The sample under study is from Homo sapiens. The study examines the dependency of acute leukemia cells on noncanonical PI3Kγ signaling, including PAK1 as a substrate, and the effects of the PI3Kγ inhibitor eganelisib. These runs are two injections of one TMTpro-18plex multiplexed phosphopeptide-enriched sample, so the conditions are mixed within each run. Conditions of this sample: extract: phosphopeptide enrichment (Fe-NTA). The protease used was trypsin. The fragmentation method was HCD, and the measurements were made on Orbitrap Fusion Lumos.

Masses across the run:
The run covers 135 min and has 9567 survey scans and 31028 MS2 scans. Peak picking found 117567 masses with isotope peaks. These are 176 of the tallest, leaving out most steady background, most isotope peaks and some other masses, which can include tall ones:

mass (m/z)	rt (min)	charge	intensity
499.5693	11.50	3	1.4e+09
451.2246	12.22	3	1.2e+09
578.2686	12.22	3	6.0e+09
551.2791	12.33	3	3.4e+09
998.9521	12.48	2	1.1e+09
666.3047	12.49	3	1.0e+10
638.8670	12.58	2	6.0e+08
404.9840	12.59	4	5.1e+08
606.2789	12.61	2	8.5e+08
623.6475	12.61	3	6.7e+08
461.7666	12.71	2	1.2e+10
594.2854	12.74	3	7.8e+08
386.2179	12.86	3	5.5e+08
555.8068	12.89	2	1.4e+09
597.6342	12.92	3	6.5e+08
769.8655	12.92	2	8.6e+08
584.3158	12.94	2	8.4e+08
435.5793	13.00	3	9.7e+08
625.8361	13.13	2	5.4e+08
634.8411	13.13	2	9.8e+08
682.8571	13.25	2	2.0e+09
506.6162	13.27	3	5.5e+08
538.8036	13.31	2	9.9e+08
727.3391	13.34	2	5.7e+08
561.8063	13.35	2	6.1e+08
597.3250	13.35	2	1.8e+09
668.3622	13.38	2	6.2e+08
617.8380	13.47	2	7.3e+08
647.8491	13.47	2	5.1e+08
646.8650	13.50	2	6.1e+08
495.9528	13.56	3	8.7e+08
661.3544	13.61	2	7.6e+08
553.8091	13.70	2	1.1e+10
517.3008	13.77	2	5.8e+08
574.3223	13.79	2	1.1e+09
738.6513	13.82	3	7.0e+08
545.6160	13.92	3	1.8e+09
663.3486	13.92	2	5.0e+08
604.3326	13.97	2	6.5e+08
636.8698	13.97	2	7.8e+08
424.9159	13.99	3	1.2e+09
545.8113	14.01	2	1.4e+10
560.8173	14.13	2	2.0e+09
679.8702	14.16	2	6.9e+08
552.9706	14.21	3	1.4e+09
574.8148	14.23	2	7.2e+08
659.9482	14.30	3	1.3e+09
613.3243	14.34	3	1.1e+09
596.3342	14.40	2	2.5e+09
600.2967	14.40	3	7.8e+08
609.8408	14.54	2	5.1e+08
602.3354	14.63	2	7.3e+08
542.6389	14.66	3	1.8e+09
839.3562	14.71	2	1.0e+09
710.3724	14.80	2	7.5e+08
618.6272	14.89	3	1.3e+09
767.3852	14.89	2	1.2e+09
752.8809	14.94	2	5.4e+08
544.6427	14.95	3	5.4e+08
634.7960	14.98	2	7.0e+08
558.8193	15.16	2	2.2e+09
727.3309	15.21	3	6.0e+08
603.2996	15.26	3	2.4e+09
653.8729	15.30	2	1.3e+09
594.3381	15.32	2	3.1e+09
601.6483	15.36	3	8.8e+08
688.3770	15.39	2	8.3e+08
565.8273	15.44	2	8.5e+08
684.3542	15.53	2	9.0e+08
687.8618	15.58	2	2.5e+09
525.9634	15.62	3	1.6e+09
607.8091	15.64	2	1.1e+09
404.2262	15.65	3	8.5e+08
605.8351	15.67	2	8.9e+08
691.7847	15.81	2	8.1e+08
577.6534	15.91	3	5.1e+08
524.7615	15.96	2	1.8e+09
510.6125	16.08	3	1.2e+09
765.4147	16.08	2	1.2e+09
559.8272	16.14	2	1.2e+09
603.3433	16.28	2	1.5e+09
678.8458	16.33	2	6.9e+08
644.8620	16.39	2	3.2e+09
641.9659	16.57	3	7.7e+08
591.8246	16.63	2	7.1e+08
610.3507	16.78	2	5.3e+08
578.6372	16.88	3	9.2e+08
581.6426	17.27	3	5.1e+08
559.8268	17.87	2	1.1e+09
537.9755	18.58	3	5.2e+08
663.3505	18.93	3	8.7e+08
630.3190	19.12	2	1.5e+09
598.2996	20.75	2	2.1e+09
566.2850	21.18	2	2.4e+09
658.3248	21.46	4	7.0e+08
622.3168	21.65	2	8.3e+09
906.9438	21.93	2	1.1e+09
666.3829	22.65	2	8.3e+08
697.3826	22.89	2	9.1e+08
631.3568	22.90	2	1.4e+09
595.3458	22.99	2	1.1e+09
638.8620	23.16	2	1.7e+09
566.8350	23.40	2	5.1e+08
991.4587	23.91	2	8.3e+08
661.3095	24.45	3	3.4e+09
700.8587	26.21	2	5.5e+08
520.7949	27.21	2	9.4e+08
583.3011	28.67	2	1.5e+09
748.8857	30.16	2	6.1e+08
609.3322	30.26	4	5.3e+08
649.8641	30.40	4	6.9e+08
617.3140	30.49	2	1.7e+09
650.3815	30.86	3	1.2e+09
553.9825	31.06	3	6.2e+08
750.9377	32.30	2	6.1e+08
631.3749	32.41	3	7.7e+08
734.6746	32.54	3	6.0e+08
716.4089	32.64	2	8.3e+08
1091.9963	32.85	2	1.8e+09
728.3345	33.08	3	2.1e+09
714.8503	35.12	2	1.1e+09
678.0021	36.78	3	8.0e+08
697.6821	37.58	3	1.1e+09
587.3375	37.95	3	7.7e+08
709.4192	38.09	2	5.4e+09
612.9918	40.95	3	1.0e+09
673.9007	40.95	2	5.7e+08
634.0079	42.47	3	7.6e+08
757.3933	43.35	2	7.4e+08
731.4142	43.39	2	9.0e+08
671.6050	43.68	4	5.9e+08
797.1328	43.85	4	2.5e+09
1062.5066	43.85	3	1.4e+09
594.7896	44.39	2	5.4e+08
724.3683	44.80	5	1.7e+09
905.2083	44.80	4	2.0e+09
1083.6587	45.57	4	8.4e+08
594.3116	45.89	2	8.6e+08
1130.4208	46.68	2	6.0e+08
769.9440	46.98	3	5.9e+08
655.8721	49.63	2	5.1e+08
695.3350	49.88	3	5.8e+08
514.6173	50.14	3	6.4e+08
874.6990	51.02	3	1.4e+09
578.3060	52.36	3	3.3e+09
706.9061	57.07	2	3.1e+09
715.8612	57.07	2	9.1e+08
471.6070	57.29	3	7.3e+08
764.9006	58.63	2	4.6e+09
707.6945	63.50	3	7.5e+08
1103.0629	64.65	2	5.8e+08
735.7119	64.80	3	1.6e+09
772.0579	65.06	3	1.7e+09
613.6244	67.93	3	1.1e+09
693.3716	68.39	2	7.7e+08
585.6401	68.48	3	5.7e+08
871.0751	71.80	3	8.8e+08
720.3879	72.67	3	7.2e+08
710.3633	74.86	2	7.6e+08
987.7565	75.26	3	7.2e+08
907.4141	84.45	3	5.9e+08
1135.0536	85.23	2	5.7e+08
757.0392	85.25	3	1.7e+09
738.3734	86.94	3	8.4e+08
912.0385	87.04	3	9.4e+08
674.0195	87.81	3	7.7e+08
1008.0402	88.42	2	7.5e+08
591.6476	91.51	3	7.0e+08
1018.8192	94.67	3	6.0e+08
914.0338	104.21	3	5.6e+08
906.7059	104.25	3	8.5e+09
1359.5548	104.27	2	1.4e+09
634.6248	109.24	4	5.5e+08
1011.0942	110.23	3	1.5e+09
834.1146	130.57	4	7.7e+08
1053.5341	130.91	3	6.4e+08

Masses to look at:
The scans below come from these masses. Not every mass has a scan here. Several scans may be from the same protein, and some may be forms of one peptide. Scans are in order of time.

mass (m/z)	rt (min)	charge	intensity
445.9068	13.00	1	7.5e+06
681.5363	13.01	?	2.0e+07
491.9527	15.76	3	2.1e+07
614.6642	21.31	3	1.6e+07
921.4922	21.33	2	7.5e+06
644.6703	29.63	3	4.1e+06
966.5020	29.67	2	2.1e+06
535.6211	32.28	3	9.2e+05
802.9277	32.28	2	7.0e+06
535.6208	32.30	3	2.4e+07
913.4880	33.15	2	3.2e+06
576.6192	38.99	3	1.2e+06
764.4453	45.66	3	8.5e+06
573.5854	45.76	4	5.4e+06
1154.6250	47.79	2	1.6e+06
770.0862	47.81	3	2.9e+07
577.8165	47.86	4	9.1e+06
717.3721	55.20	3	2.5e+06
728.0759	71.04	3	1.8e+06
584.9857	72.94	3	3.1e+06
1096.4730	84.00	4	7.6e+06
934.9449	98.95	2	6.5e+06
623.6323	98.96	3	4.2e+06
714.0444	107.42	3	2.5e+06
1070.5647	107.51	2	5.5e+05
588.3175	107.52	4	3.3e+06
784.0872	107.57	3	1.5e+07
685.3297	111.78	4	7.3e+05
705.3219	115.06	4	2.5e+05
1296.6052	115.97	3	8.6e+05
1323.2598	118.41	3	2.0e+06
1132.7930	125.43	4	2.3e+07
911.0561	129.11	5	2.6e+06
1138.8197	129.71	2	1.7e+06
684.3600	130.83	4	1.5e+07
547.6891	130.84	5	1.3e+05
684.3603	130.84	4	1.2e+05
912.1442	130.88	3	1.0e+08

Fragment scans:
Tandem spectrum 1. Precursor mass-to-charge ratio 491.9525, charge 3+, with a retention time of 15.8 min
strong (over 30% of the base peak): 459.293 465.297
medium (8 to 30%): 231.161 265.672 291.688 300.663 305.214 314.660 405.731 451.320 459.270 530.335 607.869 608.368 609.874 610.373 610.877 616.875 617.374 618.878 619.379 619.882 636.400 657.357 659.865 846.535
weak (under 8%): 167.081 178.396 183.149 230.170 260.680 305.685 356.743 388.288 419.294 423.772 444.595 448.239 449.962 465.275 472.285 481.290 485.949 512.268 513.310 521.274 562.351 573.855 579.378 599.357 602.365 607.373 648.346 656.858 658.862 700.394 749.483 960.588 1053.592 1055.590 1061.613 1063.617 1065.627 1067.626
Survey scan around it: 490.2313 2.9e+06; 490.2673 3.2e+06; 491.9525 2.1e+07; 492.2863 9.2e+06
Suggested sequence: (+304.21)-RS(+79.97)PLGQK(+304.21) (99%)
From: Mismatch repair endonuclease PMS2 (PMS2, P54278) (or a close relative)
Ion assignments: 231.161 (b1(2+)), 265.672 (b2-98(2+)), 305.214 (cleaved tag), 314.660 (b2(2+)), 423.772 (y5(2+)), 448.239 (b5(2+)), 451.320 (y1), 459.293 (prec-98(3+)), 485.949 (prec-18(3+)), 512.268 (b6(2+)), 530.335 (b2-98), 562.351 (y2-17), 579.378 (y2), 636.400 (y3), 749.483 (y4), 846.535 (y5)

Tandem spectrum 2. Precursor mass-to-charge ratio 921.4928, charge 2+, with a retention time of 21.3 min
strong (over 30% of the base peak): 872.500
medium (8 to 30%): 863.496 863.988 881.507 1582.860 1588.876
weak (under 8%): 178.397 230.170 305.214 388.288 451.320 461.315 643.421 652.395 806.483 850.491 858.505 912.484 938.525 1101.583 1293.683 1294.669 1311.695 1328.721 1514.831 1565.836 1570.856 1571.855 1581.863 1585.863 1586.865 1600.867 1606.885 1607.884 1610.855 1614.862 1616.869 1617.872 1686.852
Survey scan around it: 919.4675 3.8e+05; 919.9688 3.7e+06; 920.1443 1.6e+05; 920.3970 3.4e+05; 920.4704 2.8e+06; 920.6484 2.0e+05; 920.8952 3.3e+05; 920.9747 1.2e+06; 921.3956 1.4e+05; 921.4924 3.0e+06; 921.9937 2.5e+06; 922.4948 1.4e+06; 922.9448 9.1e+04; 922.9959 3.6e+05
Suggested sequence: (+304.21)-RLS(+79.97)YNTASNK(+304.21) (99%)
From: Large ribosomal subunit protein eL34 (RPL34, P49207)
Ion assignments: 305.214 (cleaved tag), 451.320 (y1), 461.315 (b1), 643.421 (b3-98), 652.395 (y3), 806.483 (b4-98), 872.500 (prec-98(2+)), 912.484 (prec-18(2+)), 938.525 (y6), 1101.583 (y7), 1293.683 (b9-98)

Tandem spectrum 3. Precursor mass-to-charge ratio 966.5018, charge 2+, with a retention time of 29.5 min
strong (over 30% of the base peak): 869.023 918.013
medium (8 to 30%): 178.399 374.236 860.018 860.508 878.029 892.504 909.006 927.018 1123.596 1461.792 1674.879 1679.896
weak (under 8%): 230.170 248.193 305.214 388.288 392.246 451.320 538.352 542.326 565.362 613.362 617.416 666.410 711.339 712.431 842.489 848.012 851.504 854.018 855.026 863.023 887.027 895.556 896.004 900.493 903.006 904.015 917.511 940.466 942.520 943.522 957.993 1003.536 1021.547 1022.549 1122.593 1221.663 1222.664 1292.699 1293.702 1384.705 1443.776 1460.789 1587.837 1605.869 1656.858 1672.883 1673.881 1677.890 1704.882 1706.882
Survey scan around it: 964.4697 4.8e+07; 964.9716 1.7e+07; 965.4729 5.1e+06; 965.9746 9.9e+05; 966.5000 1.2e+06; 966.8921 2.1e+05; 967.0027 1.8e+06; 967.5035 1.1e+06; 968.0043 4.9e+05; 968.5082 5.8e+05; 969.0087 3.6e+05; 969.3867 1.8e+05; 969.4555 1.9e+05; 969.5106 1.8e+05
Suggested sequence: (+304.21)-S(+79.97)PAAVTEPETNK(+304.21) (99%)
From: Katanin p60 ATPase-containing subunit A1 (KATNA1, O75449)
Ion assignments: 305.214 (cleaved tag), 451.320 (y1), 542.326 (b3-98), 565.362 (y2), 613.362 (b4-98), 666.410 (y3), 711.339 (b4), 712.431 (b5-98), 892.504 (y5), 917.511 (prec-98(2+)), 942.520 (b7-98), 943.522 (b7-98 iso1), 957.993 (prec-17(2+)), 1003.536 (y6-18), 1021.547 (y6), 1022.549 (y6 iso1), 1122.593 (y7), 1221.663 (y8), 1292.699 (y9), 1443.776 (y11-17), 1460.789 (y11)

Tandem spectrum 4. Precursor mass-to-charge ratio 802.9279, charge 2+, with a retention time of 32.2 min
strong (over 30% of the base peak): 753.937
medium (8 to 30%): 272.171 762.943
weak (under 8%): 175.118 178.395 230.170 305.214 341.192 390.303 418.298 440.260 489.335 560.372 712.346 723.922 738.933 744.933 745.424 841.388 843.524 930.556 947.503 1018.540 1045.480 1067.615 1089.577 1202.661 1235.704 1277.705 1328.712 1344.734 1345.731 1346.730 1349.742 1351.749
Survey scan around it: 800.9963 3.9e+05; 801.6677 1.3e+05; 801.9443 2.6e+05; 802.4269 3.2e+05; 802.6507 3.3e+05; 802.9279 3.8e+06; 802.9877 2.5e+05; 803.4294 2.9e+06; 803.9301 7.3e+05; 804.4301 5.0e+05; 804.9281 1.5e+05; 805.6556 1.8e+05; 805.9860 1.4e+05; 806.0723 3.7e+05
Suggested sequence: (+304.21)-LAAPSVSHVS(+79.97)PR (99%)
From: ATR-interacting protein (ATRIP, Q8WXE1)
Ion assignments: 175.118 (y1), 272.171 (y2), 305.214 (cleaved tag), 341.192 (y3-98), 390.303 (a1), 418.298 (b1), 440.260 (y4-98), 489.335 (b2), 560.372 (b3), 753.937 (prec-98(2+)), 843.524 (b6), 930.556 (b7), 947.503 (y9-98), 1018.540 (y10-98), 1045.480 (y9), 1067.615 (b8), 1089.577 (y11-98), 1235.704 (b10-98)

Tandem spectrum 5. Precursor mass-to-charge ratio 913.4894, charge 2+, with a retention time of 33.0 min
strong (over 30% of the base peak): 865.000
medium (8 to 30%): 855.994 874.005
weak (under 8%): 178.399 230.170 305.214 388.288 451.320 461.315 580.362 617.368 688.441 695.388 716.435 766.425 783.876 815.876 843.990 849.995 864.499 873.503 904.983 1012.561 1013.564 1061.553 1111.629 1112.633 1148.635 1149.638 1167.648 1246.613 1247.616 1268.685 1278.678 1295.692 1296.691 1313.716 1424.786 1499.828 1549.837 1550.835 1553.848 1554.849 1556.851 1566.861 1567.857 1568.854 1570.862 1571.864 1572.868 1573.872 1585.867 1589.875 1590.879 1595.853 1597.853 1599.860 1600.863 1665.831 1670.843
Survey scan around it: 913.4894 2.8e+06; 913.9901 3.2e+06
Suggested sequence: (+304.21)-RSS(+79.97)VVFADEK(+304.21) (55%) or (+304.21)-RS(+79.97)SVVFADEK(+304.21) (35%)
Localization is not certain.
From: Dedicator of cytokinesis protein 2 (DOCK2, Q92608)
Ion assignments for the leading candidate: 305.214 (cleaved tag), 451.320 (y1), 461.315 (b1), 580.362 (y2), 617.368 (b3-98), 695.388 (y3), 716.435 (b4-98), 766.425 (y4), 864.499 (prec-98(2+)), 904.983 (prec-17(2+)), 1012.561 (y6), 1111.629 (y7), 1148.635 (b8-98), 1246.613 (b8)

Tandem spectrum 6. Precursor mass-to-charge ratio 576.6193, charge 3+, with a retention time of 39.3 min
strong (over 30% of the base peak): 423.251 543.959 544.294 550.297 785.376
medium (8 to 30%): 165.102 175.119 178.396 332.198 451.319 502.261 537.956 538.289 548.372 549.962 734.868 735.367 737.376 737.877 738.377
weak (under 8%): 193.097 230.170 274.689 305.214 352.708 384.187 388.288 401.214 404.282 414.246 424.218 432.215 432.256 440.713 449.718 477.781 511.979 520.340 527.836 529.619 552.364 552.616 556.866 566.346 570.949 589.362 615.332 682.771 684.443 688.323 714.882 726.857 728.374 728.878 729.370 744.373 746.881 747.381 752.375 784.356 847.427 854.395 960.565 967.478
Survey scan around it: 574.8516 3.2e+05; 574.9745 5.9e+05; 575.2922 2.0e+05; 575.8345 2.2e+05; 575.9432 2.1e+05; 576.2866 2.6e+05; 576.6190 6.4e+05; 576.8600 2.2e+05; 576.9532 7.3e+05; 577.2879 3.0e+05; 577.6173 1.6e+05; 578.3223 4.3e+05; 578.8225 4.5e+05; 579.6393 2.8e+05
Suggested sequence: (+304.21)-QSS(+79.97)QYSDPK(+304.21) (20%) or (+304.21)-QSSQYS(+79.97)DPK(+304.21) (20%) or (+304.21)-QS(+79.97)SQYSDPK(+304.21) (20%) or other (40%)
Localization is not certain.
From: Katanin p60 ATPase-containing subunit A1 (KATNA1, O75449), if the peptide is right
Ion assignments for the leading candidate: 274.689 (y2(2+)), 305.214 (cleaved tag), 332.198 (y3(2+)), 451.319 (y1), 543.959 (prec-98(3+)), 544.294 (prec-98(3+) iso1), 548.372 (y2), 570.949 (prec-17(3+)), 967.478 (b6-98)

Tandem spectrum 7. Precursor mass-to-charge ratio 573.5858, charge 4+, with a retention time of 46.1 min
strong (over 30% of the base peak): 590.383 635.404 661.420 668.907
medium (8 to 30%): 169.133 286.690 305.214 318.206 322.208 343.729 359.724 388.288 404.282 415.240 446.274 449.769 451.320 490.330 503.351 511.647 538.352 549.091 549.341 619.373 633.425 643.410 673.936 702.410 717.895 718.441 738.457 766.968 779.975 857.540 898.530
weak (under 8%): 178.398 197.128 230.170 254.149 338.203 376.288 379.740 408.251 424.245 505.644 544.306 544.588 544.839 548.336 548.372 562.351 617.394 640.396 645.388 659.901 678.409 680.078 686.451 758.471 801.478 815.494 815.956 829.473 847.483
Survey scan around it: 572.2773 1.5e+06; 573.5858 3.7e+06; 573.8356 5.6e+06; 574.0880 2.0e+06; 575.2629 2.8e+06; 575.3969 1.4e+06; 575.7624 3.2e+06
Suggested sequence: (+304.21)-VVSAPVGK(+304.21)ET(+79.97)PSK(+304.21) (99%)
From: Origin recognition complex subunit 2 (ORC2, Q13416)
Ion assignments: 169.133 (internal-PV-28), 197.128 (internal-PV), 254.149 (internal-PVG), 305.214 (cleaved tag), 318.206 (y3(2+)), 359.724 (y4-98(2+)), 376.288 (a1), 404.282 (b1), 424.245 (y5-98(2+)), 451.320 (y1), 490.330 (internal-GK(+304.21)), 503.351 (b2), 538.352 (y2), 544.306 (y9(3+)), 549.091 (prec-98(4+)), 549.341 (prec-98(4+) iso1), 562.351 (internal-K(+304.21)E), 590.383 (b3), 617.394 (y3-18), 619.373 (internal-GK(+304.21)E), 633.425 (a4), 635.404 (y3), 640.396 (y6-98(2+)), 643.410 (b4-18), 661.420 (b4), 668.907 (y7-98(2+)), 673.936 (b8(2+)), 686.451 (internal-PVGK(+304.21)), 717.895 (y7(2+)), 718.441 (y4-98), 738.457 (b9(2+)), 758.471 (b5), 766.968 (y9-98(2+)), 779.975 (b10-98(2+)), 815.494 (internal-PVGK(+304.21)E), 815.956 (y9(2+)), 847.483 (y5-98), 857.540 (b6)

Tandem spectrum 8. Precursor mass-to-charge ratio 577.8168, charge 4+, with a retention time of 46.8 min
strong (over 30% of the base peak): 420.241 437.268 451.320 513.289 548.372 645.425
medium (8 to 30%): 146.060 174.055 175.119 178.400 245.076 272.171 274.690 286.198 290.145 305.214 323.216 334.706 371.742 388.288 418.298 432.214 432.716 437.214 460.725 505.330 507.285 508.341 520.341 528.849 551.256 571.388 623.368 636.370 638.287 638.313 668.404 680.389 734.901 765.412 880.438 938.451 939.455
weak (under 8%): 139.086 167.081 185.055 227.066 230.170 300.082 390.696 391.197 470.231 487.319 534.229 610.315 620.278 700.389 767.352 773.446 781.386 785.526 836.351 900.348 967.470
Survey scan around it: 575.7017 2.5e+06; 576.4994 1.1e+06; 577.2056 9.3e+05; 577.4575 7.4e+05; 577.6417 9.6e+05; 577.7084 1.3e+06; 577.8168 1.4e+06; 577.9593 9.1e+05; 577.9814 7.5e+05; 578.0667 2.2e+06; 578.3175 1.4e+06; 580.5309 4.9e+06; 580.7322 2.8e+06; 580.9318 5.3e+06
Suggested sequence: (+304.21)-LSMEDSK(+304.21)S(+79.97)PPPK(+304.21) (99%)
From: Regulation of nuclear pre-mRNA domain-containing protein 1B (RPRD1B, Q9NQG5)
Ion assignments: 274.690 (y2(2+)), 305.214 (cleaved tag), 323.216 (y3(2+)), 371.742 (y4(2+)), 418.298 (b1), 451.320 (y1), 487.319 (b2-18), 505.330 (b2), 548.372 (y2), 636.370 (b3), 645.425 (y3), 700.389 (b7(2+)), 734.901 (b8-98(2+)), 765.412 (b4), 880.438 (b5), 967.470 (b6)

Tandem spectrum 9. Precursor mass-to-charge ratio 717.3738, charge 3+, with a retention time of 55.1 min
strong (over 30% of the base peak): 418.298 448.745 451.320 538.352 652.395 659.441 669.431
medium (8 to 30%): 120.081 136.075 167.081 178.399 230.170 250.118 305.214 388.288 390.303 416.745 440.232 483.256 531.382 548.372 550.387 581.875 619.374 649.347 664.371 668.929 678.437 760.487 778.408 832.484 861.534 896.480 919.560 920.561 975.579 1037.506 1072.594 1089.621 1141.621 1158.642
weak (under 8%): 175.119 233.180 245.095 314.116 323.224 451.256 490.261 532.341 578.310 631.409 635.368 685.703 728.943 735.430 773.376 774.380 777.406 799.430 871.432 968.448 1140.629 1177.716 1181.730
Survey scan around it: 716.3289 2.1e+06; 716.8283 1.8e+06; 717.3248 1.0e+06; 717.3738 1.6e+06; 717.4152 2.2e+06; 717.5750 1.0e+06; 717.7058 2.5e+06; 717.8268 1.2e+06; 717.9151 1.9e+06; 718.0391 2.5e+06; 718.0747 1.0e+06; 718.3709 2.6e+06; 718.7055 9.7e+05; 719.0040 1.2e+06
Suggested sequence: (+304.21)-LNSPEETAFQT(+79.97)PK(+304.21) (90%) or (+304.21)-LNSPEET(+79.97)AFQTPK(+304.21) (10%)
Localization is not certain.
From: Nucleoporin NDC1 (NDC1, Q9BTX1)
Ion assignments for the leading candidate: 120.081 (imm(F)), 305.214 (cleaved tag), 390.303 (a1), 418.298 (b1), 451.320 (y1), 532.341 (b2), 548.372 (y2), 619.374 (b3), 631.409 (y3-98)

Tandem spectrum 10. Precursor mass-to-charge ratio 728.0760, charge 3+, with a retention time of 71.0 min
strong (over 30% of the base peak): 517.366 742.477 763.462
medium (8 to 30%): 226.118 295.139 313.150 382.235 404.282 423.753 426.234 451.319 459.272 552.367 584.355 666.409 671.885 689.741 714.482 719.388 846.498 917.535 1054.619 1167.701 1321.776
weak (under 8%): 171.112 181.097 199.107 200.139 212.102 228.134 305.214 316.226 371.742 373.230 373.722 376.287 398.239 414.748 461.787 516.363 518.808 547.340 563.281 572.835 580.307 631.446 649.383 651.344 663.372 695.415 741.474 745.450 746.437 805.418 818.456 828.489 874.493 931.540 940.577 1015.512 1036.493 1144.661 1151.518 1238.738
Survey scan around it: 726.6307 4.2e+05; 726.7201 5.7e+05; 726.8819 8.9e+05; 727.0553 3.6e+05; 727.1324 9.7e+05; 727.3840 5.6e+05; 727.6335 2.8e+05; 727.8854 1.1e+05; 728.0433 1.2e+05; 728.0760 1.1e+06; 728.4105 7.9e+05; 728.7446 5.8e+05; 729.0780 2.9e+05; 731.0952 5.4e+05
Suggested sequence: (+304.21)-VLPQPTNLAT(+79.97)PNTK(+304.21) (99%)
From: Mismatch repair endonuclease PMS2 (PMS2, P54278)
Ion assignments: 171.112 (internal-PT-28), 181.097 (internal-PT-18), 199.107 (internal-PT), 200.139 (internal-NL-28), 212.102 (internal-PN), 226.118 (internal-PQ), 228.134 (internal-NL), 295.139 (internal-PTN-18), 305.214 (cleaved tag), 313.150 (internal-PTN), 373.230 (y4-18(2+)), 373.722 (y4-17(2+)), 376.287 (a1), 382.235 (y4(2+)), 404.282 (b1), 423.753 (y5-98(2+)), 426.234 (internal-PTNL), 451.319 (y1), 459.272 (y6-98(2+)), 517.366 (b2), 552.367 (y2), 572.835 (y8-98(2+)), 649.383 (y3-17), 651.344 (internal-PQPTNL), 666.409 (y3), 671.885 (y10-98(2+)), 695.415 (prec-98(3+)), 714.482 (a4), 742.477 (b4), 745.450 (y4-18), 746.437 (y4-17), 763.462 (y4), 846.498 (y5-98), 917.535 (y6-98), 940.577 (b6), 1015.512 (y6), 1054.619 (b7), 1144.661 (y8-98), 1167.701 (b8), 1238.738 (b9), 1321.776 (b10-98)

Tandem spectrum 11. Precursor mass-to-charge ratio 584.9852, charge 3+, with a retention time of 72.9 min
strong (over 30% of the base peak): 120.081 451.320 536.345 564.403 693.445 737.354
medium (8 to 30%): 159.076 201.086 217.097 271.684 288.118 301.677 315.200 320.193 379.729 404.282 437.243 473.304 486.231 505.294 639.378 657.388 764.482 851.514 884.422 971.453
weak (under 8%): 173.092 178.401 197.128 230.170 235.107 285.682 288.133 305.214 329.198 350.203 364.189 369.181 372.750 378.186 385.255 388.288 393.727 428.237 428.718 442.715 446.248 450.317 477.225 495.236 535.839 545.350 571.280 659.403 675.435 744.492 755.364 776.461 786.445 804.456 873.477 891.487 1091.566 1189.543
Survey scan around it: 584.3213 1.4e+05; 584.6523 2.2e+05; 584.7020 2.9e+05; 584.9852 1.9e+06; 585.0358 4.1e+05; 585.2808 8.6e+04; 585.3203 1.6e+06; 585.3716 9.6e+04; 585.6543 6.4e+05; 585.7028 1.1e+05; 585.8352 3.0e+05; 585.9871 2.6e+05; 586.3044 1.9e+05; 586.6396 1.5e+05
Suggested sequence: (+304.21)-VS(+79.97)PSFSAELK(+304.21) (99%)
From: Origin recognition complex subunit 2 (ORC2, Q13416)
Ion assignments: 120.081 (imm(F)), 159.076 (internal-SA), 173.092 (internal-AE-28), 201.086 (internal-AE), 217.097 (internal-SF-18), 235.107 (internal-SF), 288.118 (internal-SAE), 305.214 (cleaved tag), 404.282 (b1), 451.320 (y1), 473.304 (b2-98), 564.403 (y2), 571.280 (b2), 657.388 (b4-98), 675.435 (y3-18), 693.445 (y3), 737.354 (b4-18), 755.364 (b4), 764.482 (y4), 804.456 (b5-98), 851.514 (y5), 884.422 (b5-18), 891.487 (b6-98), 971.453 (b6-18), 1091.566 (b8-98), 1189.543 (b8)

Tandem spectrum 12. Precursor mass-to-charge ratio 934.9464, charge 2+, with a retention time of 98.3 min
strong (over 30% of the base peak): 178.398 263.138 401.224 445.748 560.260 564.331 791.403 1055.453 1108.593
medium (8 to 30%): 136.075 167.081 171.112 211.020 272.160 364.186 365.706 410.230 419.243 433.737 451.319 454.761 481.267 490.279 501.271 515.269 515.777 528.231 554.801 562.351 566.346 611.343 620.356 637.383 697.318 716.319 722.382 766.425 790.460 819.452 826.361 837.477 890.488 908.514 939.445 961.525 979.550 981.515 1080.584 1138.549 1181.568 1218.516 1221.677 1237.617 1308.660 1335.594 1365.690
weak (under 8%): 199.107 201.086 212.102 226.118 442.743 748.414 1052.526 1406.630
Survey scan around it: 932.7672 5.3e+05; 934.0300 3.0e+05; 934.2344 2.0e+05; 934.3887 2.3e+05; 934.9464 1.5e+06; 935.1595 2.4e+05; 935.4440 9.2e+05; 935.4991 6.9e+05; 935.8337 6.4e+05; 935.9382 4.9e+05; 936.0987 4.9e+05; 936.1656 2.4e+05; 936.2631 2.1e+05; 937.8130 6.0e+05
Suggested sequence: (+304.21)-SGLC(+57.02)S(+79.97)PSYVAVTPF (99%)
From: Myc proto-oncogene protein (MYC, P01106)
Ion assignments: 136.075 (imm(Y)), 263.138 (y2), 272.160 (internal-AVT), 364.186 (y3), 562.351 (b3), 722.382 (b4), 791.403 (b5-98), 1055.453 (b7-18), 1138.549 (b8-98), 1218.516 (b8-18), 1237.617 (b9-98), 1308.660 (b10-98), 1335.594 (b9), 1406.630 (b10)

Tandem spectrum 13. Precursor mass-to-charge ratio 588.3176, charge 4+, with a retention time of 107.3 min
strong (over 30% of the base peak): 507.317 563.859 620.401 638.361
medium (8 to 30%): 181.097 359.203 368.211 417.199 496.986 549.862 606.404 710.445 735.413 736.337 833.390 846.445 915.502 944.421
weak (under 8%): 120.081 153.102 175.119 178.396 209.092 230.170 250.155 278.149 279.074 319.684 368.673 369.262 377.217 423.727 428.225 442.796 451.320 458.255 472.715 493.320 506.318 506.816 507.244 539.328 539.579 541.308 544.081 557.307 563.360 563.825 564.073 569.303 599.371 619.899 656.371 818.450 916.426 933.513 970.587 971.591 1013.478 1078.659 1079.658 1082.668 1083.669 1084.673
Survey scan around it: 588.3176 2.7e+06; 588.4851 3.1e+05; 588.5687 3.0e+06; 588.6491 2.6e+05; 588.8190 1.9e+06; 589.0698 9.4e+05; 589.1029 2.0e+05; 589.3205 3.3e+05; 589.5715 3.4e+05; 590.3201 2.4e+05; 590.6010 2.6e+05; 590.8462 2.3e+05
Suggested sequence: (+304.21)-K(+304.21)FELLPT(+79.97)PPLS(+79.97)PSR (99%)
From: Myc proto-oncogene protein (MYC, P01106) (or a close relative)
Ion assignments: 120.081 (imm(F)), 175.119 (y1), 279.074 (internal-PT(+79.97)), 319.684 (y6-98(2+)), 359.203 (y3), 368.211 (y7-98(2+)), 368.673 (y6(2+)), 369.262 (b1(2+)), 417.199 (y7(2+)), 428.225 (y4-98), 442.796 (b2(2+)), 507.244 (y9-98(2+)), 507.317 (b3(2+)), 541.308 (y5-98), 563.825 (prec-98(4+)), 563.859 (b4(2+)), 564.073 (prec-98(4+) iso1), 620.401 (b5(2+)), 638.361 (y6-98), 710.445 (b7-98(2+)), 735.413 (y7-98), 736.337 (y6), 833.390 (y7), 916.426 (y8-98), 1013.478 (y9-98)

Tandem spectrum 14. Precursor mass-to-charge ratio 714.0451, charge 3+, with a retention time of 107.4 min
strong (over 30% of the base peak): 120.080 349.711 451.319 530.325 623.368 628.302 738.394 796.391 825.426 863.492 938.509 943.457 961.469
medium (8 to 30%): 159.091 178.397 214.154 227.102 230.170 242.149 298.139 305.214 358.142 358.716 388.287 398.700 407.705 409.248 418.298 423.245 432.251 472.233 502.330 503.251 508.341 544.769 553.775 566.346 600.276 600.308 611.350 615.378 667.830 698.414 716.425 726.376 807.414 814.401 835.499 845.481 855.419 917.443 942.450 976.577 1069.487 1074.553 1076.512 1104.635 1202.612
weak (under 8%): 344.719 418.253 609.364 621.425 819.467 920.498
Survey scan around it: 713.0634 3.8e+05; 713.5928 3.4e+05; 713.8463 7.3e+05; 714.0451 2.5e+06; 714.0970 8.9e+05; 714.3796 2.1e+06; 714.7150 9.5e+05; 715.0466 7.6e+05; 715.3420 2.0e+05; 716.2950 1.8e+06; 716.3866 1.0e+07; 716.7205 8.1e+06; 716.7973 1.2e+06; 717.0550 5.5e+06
Suggested sequence: (+304.21)-LS(+79.97)QTFLQLSDGDK(+304.21) (99%)
From: Dedicator of cytokinesis protein 2 (DOCK2, Q92608)
Ion assignments: 120.080 (imm(F)), 214.154 (internal-LQ-28), 242.149 (internal-LQ), 305.214 (cleaved tag), 418.298 (b1), 451.319 (y1), 566.346 (y2), 615.378 (b3-98), 623.368 (y3), 716.425 (b4-98), 738.394 (y4), 796.391 (b4-18), 807.414 (y5-18), 814.401 (b4), 825.426 (y5), 863.492 (b5-98), 920.498 (y6-18), 938.509 (y6), 943.457 (b5-18), 961.469 (b5), 976.577 (b6-98), 1074.553 (b6), 1104.635 (b7-98), 1202.612 (b7)

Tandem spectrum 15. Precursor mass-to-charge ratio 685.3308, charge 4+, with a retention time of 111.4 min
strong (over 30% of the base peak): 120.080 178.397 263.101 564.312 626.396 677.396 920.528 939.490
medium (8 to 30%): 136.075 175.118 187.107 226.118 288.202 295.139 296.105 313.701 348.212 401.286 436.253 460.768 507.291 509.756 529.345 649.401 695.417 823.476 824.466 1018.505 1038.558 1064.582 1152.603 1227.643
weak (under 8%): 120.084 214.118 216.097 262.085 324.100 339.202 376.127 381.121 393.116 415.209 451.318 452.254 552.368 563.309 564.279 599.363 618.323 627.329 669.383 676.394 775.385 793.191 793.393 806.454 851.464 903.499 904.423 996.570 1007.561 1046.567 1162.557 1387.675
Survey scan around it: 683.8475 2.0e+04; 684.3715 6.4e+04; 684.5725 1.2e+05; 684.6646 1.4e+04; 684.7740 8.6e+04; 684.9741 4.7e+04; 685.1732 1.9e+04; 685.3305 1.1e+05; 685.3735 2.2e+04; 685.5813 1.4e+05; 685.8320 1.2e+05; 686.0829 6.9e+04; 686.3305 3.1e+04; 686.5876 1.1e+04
Suggested sequence: (+304.21)-MAGIFDVNTC(+57.02)YGSPQS(+79.97)PQLIR (99%)
From: Nucleoporin NDC1 (NDC1, Q9BTX1)
Ion assignments: 120.080 (imm(F)), 136.075 (imm(Y)), 175.118 (y1), 214.118 (internal-VN), 216.097 (internal-NT), 226.118 (internal-PQ), 262.085 (internal-TC(+57.02)), 263.101 (internal-FD), 288.202 (y2), 296.105 (internal-C(+57.02)Y-28), 313.701 (y5(2+)), 324.100 (internal-C(+57.02)Y), 339.202 (internal-PQL), 348.212 (y6-98(2+)), 376.127 (internal-NTC(+57.02)), 381.121 (internal-C(+57.02)YG), 393.116 (internal-PQS(+79.97)), 401.286 (y3), 436.253 (b1), 460.768 (y8-98(2+)), 507.291 (b2), 509.756 (y8(2+)), 529.345 (y4), 564.312 (b3), 626.396 (y5), 649.401 (a4), 677.396 (b4), 695.417 (y6-98), 775.385 (y6-18), 793.393 (y6), 806.454 (b5-18), 823.476 (y7-98), 824.466 (b5), 904.423 (y7-17), 920.528 (y8-98), 939.490 (b6), 1007.561 (y9-98), 1018.505 (y8), 1038.558 (b7), 1064.582 (y10-98), 1152.603 (b8), 1162.557 (y10), 1227.643 (y11-98), 1387.675 (y12-98)

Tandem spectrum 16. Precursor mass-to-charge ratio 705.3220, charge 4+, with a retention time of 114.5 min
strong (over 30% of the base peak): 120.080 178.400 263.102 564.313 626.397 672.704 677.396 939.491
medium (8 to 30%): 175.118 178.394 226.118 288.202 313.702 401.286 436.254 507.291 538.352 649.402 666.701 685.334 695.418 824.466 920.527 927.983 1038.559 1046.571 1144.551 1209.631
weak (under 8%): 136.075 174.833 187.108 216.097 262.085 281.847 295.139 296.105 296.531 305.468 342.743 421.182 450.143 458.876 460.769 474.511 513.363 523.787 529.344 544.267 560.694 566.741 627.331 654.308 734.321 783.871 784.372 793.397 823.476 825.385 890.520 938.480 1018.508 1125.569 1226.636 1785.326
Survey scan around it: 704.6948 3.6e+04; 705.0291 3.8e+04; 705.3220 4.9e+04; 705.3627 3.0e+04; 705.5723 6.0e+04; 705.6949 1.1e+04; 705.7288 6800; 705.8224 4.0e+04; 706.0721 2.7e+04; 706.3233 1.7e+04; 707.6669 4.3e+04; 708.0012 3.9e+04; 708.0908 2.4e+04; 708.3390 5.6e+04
Against scan 15, this peptide measures about 79.96 Da heavier. Recurring here: scan 15's y1, y2, y3, y4, y5, y5(2+), y6 and y8.
Suggested sequence: (+304.21)-MAGIFDVNTC(+57.02)YGS(+79.97)PQS(+79.97)PQLIR (99%)
From: Nucleoporin NDC1 (NDC1, Q9BTX1)
Ion assignments: 120.080 (imm(F)), 136.075 (imm(Y)), 175.118 (y1), 216.097 (internal-NT), 226.118 (internal-PQ), 262.085 (internal-TC(+57.02)), 263.102 (internal-FD), 288.202 (y2), 313.702 (y5(2+)), 401.286 (y3), 436.254 (b1), 460.769 (y8-98(2+)), 507.291 (b2), 529.344 (y4), 544.267 (y9-98(2+)), 564.313 (b3), 626.397 (y5), 649.402 (a4), 654.308 (y11-98(2+)), 677.396 (b4), 695.418 (y6-98), 734.321 (y12-98(2+)), 793.397 (y6), 823.476 (y7-98), 824.466 (b5), 920.527 (y8-98), 939.491 (b6), 1018.508 (y8), 1038.559 (b7), 1144.551 (y10-98)

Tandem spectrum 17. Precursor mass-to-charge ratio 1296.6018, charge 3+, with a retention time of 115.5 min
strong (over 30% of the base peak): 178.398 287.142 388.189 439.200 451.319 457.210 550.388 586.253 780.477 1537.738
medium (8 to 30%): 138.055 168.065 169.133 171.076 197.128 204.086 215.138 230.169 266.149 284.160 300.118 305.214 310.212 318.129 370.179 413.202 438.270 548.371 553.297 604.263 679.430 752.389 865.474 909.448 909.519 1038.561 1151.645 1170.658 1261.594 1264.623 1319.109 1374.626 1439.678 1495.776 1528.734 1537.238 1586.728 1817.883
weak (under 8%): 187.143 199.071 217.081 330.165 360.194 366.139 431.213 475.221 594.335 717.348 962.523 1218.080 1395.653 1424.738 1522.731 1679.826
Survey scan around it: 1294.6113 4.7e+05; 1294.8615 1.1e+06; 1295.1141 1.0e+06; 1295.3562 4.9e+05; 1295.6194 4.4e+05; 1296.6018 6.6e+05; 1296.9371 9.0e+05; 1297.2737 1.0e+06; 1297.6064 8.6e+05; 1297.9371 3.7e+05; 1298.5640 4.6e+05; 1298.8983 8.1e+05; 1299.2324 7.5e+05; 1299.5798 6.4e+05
Suggested sequence: (+42.01)-MITSELPVLQDSTNETTAHS(+79.97)DAGSELEETEVK(+304.21) (45%) or (+42.01)-MITSELPVLQDS(+79.97)TNETTAHSDAGSELEETEVK(+304.21) (20%) or (+42.01)-MITSELPVLQDSTNETT(+79.97)AHSDAGSELEETEVK(+304.21) (10%) or (+42.01)-MITSELPVLQDSTNET(+79.97)TAHSDAGSELEETEVK(+304.21) (5%) or other (20%)
Localization is not certain.
From: Cohesin subunit SA-1 (STAG1, Q8WVM7), if the peptide is right
Ion assignments for the leading candidate: 169.133 (internal-PV-28), 187.143 (internal-IT-28), 197.128 (internal-PV), 199.071 (internal-SE-18), 215.138 (internal-IT), 217.081 (internal-SE), 287.142 (b2), 300.118 (internal-TSE-18), 305.214 (cleaved tag), 310.212 (internal-LPV), 318.129 (internal-TSE), 330.165 (internal-SEL), 360.194 (a3), 370.179 (b3-18), 388.189 (b3), 431.213 (internal-ITSE), 438.270 (internal-PVLQ), 451.319 (y1), 457.210 (b4-18), 475.221 (b4), 550.388 (y2), 553.297 (internal-PVLQD), 586.253 (b5-18), 604.263 (b5), 679.430 (y3), 717.348 (b6), 780.477 (y4), 909.519 (y5), 1038.561 (y6), 1151.645 (y7), 1424.738 (y10), 1495.776 (y11), 1537.238 (y26-98(2+)), 1679.826 (y13-98)

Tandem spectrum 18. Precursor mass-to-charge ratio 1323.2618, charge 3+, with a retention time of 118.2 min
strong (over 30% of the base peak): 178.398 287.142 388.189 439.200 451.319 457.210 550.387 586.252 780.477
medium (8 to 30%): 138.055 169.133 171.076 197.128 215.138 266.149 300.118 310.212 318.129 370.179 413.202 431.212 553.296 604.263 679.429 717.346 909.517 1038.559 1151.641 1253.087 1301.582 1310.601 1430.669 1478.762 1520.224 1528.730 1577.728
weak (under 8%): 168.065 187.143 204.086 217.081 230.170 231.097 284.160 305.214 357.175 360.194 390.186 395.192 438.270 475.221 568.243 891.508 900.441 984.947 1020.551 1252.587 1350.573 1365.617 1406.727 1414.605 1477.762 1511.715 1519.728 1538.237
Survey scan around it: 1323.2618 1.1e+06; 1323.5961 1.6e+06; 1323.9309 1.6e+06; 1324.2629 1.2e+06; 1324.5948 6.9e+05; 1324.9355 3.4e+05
Suggested sequence: (+42.01)-MITSELPVLQDSTNETTAHS(+79.97)DAGS(+79.97)ELEETEVK(+304.21) (30%) or (+42.01)-MITSELPVLQDS(+79.97)TNETTAHSDAGS(+79.97)ELEETEVK(+304.21) (20%) or (+42.01)-MITSELPVLQDSTNETT(+79.97)AHSDAGS(+79.97)ELEETEVK(+304.21) (15%) or (+42.01)-MITSELPVLQDSTNET(+79.97)TAHSDAGS(+79.97)ELEETEVK(+304.21) (10%) or other (25%)
Localization is not certain.
From: Cohesin subunit SA-1 (STAG1, Q8WVM7), if the peptide is right
Ion assignments for the leading candidate: 169.133 (internal-PV-28), 187.143 (internal-IT-28), 197.128 (internal-PV), 215.138 (internal-IT), 217.081 (internal-SE), 231.097 (internal-ET), 287.142 (b2), 300.118 (internal-TSE-18), 305.214 (cleaved tag), 310.212 (internal-LPV), 318.129 (internal-TSE), 357.175 (internal-LQD), 360.194 (a3), 370.179 (b3-18), 388.189 (b3), 431.212 (internal-ITSE), 438.270 (internal-PVLQ), 451.319 (y1), 457.210 (b4-18), 475.221 (b4), 550.387 (y2), 553.296 (internal-PVLQD), 586.252 (b5-18), 604.263 (b5), 679.429 (y3), 717.346 (b6), 780.477 (y4), 891.508 (y5-18), 909.517 (y5), 1020.551 (y6-18), 1038.559 (y6), 1151.641 (y7), 1406.727 (y10-98), 1430.669 (y9-17), 1477.762 (y11-98), 1478.762 (y11-98 iso1)

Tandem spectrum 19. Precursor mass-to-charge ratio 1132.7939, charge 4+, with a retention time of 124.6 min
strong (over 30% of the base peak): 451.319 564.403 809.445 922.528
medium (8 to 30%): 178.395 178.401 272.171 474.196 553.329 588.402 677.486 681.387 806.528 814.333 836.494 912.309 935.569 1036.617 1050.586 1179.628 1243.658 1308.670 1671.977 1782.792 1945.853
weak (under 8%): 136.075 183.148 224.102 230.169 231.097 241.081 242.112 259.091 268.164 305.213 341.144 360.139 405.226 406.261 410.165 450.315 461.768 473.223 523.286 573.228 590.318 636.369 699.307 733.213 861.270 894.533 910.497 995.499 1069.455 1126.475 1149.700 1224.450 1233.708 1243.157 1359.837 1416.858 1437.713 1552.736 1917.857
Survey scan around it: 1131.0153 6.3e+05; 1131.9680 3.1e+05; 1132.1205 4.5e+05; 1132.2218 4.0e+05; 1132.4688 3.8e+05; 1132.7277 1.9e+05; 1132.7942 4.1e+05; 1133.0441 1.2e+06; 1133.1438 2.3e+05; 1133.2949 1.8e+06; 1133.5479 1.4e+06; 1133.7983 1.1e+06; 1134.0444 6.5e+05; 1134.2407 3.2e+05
Suggested sequence: (+304.21)-TFQQIQEEEDDDYPGSYS(+79.97)PQDPSAGPLLTEELIK(+304.21) (80%) or (+304.21)-TFQQIQEEEDDDYPGS(+79.97)YSPQDPSAGPLLTEELIK(+304.21) (20%)
Localization is not certain.
From: Regulation of nuclear pre-mRNA domain-containing protein 1B (RPRD1B, Q9NQG5)
Ion assignments for the leading candidate: 136.075 (imm(Y)), 224.102 (internal-PGS-18), 231.097 (internal-TE), 241.081 (internal-EE-18), 242.112 (internal-PGS), 259.091 (internal-EE), 268.164 (internal-GPL), 305.213 (cleaved tag), 341.144 (internal-PQD), 360.139 (internal-TEE), 406.261 (b1), 451.319 (y1), 473.223 (internal-LTEE), 523.286 (internal-PSAGPL), 553.329 (b2), 564.403 (y2), 677.486 (y3), 681.387 (b3), 806.528 (y4), 809.445 (b4), 836.494 (y13(2+)), 894.533 (a5), 922.528 (b5), 935.569 (y5), 1036.617 (y6), 1050.586 (b6), 1149.700 (y7), 1179.628 (b7), 1243.157 (y21-98(2+)), 1243.658 (y21-98(2+) iso1), 1308.670 (b8), 1359.837 (y9), 1416.858 (y10), 1437.713 (b9), 1552.736 (b10), 1671.977 (y13), 1782.792 (b12), 1917.857 (a13), 1945.853 (b13)

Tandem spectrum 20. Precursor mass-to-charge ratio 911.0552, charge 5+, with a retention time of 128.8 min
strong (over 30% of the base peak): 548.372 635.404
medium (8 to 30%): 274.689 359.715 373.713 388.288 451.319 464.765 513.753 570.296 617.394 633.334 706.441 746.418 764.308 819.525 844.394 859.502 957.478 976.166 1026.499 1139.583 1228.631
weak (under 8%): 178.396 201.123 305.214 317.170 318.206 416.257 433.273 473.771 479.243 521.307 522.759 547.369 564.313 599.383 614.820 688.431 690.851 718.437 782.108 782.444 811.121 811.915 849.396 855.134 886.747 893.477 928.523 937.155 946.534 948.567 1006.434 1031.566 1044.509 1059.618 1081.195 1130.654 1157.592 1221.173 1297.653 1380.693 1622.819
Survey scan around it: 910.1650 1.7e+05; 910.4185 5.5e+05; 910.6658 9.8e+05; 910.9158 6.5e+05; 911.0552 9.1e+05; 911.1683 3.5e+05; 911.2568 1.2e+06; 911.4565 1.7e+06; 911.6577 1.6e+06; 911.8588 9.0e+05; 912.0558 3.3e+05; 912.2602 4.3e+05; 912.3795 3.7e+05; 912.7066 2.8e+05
Suggested sequence: (+304.21)-QMS(+79.97)IISLASMNSDC(+57.02)STPSK(+304.21)PTSESFDLELASPK(+304.21) (99%)
From: Dedicator of cytokinesis protein 2 (DOCK2, Q92608)
Ion assignments: 201.123 (internal-IS), 274.689 (y2(2+)), 305.214 (cleaved tag), 318.206 (y3(2+)), 433.273 (b1), 451.319 (y1), 548.372 (y2), 564.313 (b2), 617.394 (y3-18), 633.334 (b3-98), 635.404 (y3), 688.431 (y4-18), 706.441 (y4), 718.437 (internal-TPSK(+304.21)), 746.418 (b4-98), 819.525 (y5), 844.394 (b4), 859.502 (b5-98), 946.534 (b6-98), 948.567 (y6), 957.478 (b5), 1026.499 (b6-18), 1044.509 (b6), 1059.618 (b7-98), 1130.654 (b8-98), 1139.583 (b7-18), 1157.592 (b7), 1221.173 (y17(2+)), 1228.631 (b8), 1297.653 (b9-18)

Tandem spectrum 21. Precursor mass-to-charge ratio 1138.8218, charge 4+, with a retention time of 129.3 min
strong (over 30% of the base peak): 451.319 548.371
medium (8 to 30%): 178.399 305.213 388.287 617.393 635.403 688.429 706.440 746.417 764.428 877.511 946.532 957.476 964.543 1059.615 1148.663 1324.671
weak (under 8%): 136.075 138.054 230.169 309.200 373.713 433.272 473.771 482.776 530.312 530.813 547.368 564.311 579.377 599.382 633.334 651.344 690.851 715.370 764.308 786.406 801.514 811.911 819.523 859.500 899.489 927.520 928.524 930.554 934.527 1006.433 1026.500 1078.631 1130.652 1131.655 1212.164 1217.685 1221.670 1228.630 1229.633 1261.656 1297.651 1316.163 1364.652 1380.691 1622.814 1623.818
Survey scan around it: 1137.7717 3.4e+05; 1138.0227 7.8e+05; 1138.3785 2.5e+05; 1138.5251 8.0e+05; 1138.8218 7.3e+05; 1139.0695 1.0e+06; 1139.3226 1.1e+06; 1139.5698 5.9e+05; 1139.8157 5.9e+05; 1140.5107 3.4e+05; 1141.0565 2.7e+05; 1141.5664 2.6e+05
Suggested sequence: (+304.21)-QMSIISLASMNSDC(+57.02)STPSK(+304.21)PTSESFDLELAS(+79.97)PK(+304.21) picked at isotope +1 (90%)
From: Dedicator of cytokinesis protein 2 (DOCK2, Q92608)
Ion assignments: 305.213 (cleaved tag), 309.200 (y3-98(2+)), 433.272 (b1), 451.319 (y1), 548.371 (y2), 564.311 (b2), 617.393 (y3-98), 633.334 (b3-18), 651.344 (b3), 688.429 (y4-98), 715.370 (y3), 746.417 (b4-18), 764.428 (b4), 786.406 (y4), 801.514 (y5-98), 859.500 (b5-18), 877.511 (b5), 899.489 (y5), 930.554 (y6-98), 946.532 (b6-18), 964.543 (b6), 1059.615 (b7-18), 1130.652 (b8-18), 1131.655 (b8-18 iso1), 1148.663 (b8), 1212.164 (y17-98(2+)), 1217.685 (b9-18)

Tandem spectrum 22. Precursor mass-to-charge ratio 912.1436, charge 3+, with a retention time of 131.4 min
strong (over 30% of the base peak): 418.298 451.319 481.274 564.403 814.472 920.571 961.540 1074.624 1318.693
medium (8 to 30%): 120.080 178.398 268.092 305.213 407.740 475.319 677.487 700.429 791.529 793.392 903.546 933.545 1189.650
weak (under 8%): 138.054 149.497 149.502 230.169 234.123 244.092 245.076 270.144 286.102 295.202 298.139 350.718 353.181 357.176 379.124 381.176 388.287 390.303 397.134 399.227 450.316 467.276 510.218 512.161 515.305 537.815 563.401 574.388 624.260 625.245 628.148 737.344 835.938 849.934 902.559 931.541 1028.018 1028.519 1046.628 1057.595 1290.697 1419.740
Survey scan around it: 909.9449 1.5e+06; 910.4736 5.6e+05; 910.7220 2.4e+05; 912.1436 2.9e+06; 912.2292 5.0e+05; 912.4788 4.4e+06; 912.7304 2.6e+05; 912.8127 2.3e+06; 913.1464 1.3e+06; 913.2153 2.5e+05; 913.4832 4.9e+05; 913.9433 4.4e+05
Suggested sequence: (+304.21)-LGPQNFIDETS(+79.97)DIENLLK(+304.21) (95%)
From: Ribosome biogenesis protein BMS1 homolog (BMS1, Q14692)
Ion assignments: 120.080 (imm(F)), 244.092 (internal-EN), 245.076 (internal-DE), 305.213 (cleaved tag), 357.176 (internal-IEN), 390.303 (a1), 418.298 (b1), 451.319 (y1), 475.319 (b2), 564.403 (y2), 677.487 (y3), 700.429 (b4), 791.529 (y4), 814.472 (b5), 902.559 (y5-18), 903.546 (y5-17), 920.571 (y5), 933.545 (a6), 961.540 (b6), 1046.628 (a7), 1057.595 (b7-17), 1074.624 (b7), 1189.650 (b8), 1290.697 (a9), 1318.693 (b9), 1419.740 (b10)

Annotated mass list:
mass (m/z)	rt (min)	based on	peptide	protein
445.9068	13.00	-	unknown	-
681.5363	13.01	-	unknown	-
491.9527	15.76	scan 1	(+304.21)-RS(+79.97)PLGQK(+304.21)	PMS2 (or a close relative)
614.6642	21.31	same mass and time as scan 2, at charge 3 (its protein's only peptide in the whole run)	(+304.21)-RLS(+79.97)YNTASNK(+304.21)	RPL34 (rests on one peptide)
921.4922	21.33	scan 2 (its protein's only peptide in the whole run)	(+304.21)-RLS(+79.97)YNTASNK(+304.21)	RPL34 (rests on one peptide)
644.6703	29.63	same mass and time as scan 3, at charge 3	(+304.21)-S(+79.97)PAAVTEPETNK(+304.21)	KATNA1
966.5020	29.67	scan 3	(+304.21)-S(+79.97)PAAVTEPETNK(+304.21)	KATNA1
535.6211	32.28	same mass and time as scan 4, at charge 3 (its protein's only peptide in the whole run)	(+304.21)-LAAPSVSHVS(+79.97)PR	ATRIP (rests on one peptide)
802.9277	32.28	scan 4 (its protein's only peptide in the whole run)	(+304.21)-LAAPSVSHVS(+79.97)PR	ATRIP (rests on one peptide)
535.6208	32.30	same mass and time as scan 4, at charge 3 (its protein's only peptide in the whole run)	(+304.21)-LAAPSVSHVS(+79.97)PR	ATRIP (rests on one peptide)
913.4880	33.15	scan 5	(+304.21)-RSS(+79.97)VVFADEK(+304.21) (site uncertain)	DOCK2
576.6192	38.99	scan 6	(+304.21)-QSS(+79.97)QYSDPK(+304.21) (only a guess)	KATNA1, if the peptide is right
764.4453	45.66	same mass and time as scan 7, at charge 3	(+304.21)-VVSAPVGK(+304.21)ET(+79.97)PSK(+304.21)	ORC2
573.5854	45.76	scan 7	(+304.21)-VVSAPVGK(+304.21)ET(+79.97)PSK(+304.21)	ORC2
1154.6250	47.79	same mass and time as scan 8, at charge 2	(+304.21)-LSMEDSK(+304.21)S(+79.97)PPPK(+304.21)	RPRD1B
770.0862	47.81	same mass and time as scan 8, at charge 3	(+304.21)-LSMEDSK(+304.21)S(+79.97)PPPK(+304.21)	RPRD1B
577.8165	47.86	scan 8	(+304.21)-LSMEDSK(+304.21)S(+79.97)PPPK(+304.21)	RPRD1B
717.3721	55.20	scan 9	(+304.21)-LNSPEETAFQT(+79.97)PK(+304.21) (site uncertain)	NDC1
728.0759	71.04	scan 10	(+304.21)-VLPQPTNLAT(+79.97)PNTK(+304.21)	PMS2
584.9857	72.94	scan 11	(+304.21)-VS(+79.97)PSFSAELK(+304.21)	ORC2
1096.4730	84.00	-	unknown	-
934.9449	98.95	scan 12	(+304.21)-SGLC(+57.02)S(+79.97)PSYVAVTPF	MYC
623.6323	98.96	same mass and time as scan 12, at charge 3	(+304.21)-SGLC(+57.02)S(+79.97)PSYVAVTPF	MYC
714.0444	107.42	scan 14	(+304.21)-LS(+79.97)QTFLQLSDGDK(+304.21)	DOCK2
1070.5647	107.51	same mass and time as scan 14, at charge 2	(+304.21)-LS(+79.97)QTFLQLSDGDK(+304.21)	DOCK2
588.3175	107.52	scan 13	(+304.21)-K(+304.21)FELLPT(+79.97)PPLS(+79.97)PSR	MYC (or a close relative)
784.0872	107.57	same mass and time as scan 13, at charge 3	(+304.21)-K(+304.21)FELLPT(+79.97)PPLS(+79.97)PSR	MYC (or a close relative)
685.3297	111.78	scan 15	(+304.21)-MAGIFDVNTC(+57.02)YGSPQS(+79.97)PQLIR	NDC1
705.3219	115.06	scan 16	(+304.21)-MAGIFDVNTC(+57.02)YGS(+79.97)PQS(+79.97)PQLIR	NDC1
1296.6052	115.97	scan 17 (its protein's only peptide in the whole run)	(+42.01)-MITSELPVLQDSTNETTAHS(+79.97)DAGSELEETEVK(+304.21) (only a guess)	STAG1, if the peptide is right (rests on one peptide)
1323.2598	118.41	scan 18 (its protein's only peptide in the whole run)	(+42.01)-MITSELPVLQDSTNETTAHS(+79.97)DAGS(+79.97)ELEETEVK(+304.21) (only a guess)	STAG1, if the peptide is right (rests on one peptide)
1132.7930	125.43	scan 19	(+304.21)-TFQQIQEEEDDDYPGSYS(+79.97)PQDPSAGPLLTEELIK(+304.21) (site uncertain)	RPRD1B
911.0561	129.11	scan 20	(+304.21)-QMS(+79.97)IISLASMNSDC(+57.02)STPSK(+304.21)PTSESFDLELASPK(+304.21)	DOCK2
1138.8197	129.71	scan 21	(+304.21)-QMSIISLASMNSDC(+57.02)STPSK(+304.21)PTSESFDLELAS(+79.97)PK(+304.21) picked at isotope +1	DOCK2
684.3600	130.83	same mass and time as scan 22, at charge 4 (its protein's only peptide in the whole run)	(+304.21)-LGPQNFIDETS(+79.97)DIENLLK(+304.21)	BMS1 (rests on one peptide)
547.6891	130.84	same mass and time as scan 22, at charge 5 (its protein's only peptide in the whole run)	(+304.21)-LGPQNFIDETS(+79.97)DIENLLK(+304.21)	BMS1 (rests on one peptide)
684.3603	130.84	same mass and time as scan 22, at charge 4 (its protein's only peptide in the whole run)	(+304.21)-LGPQNFIDETS(+79.97)DIENLLK(+304.21)	BMS1 (rests on one peptide)
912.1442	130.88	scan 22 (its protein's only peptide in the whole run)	(+304.21)-LGPQNFIDETS(+79.97)DIENLLK(+304.21)	BMS1 (rests on one peptide)

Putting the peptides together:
- Scans 1 and 10: 2 peptides of Mismatch repair endonuclease PMS2 (PMS2, P54278). These scans cover residues 444-450 and 564-577 of its 862 residues. 1 of the peptides could also come from a close relative.
- Scans 5, 14, 20 and 21: 3 peptides of Dedicator of cytokinesis protein 2 (DOCK2, Q92608). These scans cover residues 1642-1674, 1704-1713 and 1783-1795 of its 1830 residues.
- Scans 7 and 11: 2 peptides of Origin recognition complex subunit 2 (ORC2, Q13416). These scans cover residues 217-229 and 279-288 of its 577 residues.
- Scans 8 and 19: 2 peptides of Regulation of nuclear pre-mRNA domain-containing protein 1B (RPRD1B, Q9NQG5). These scans cover residues 127-138 and 149-182 of its 326 residues.
- Scans 9, 15 and 16: 2 peptides of Nucleoporin NDC1 (NDC1, Q9BTX1). These scans cover residues 404-416 and 459-479 of its 674 residues.
- Scans 12 and 13: 2 peptides of Myc proto-oncogene protein (MYC, P01106). These scans cover residues 67-80 and 82-95 of its 454 residues. 1 of the peptides could also come from a close relative.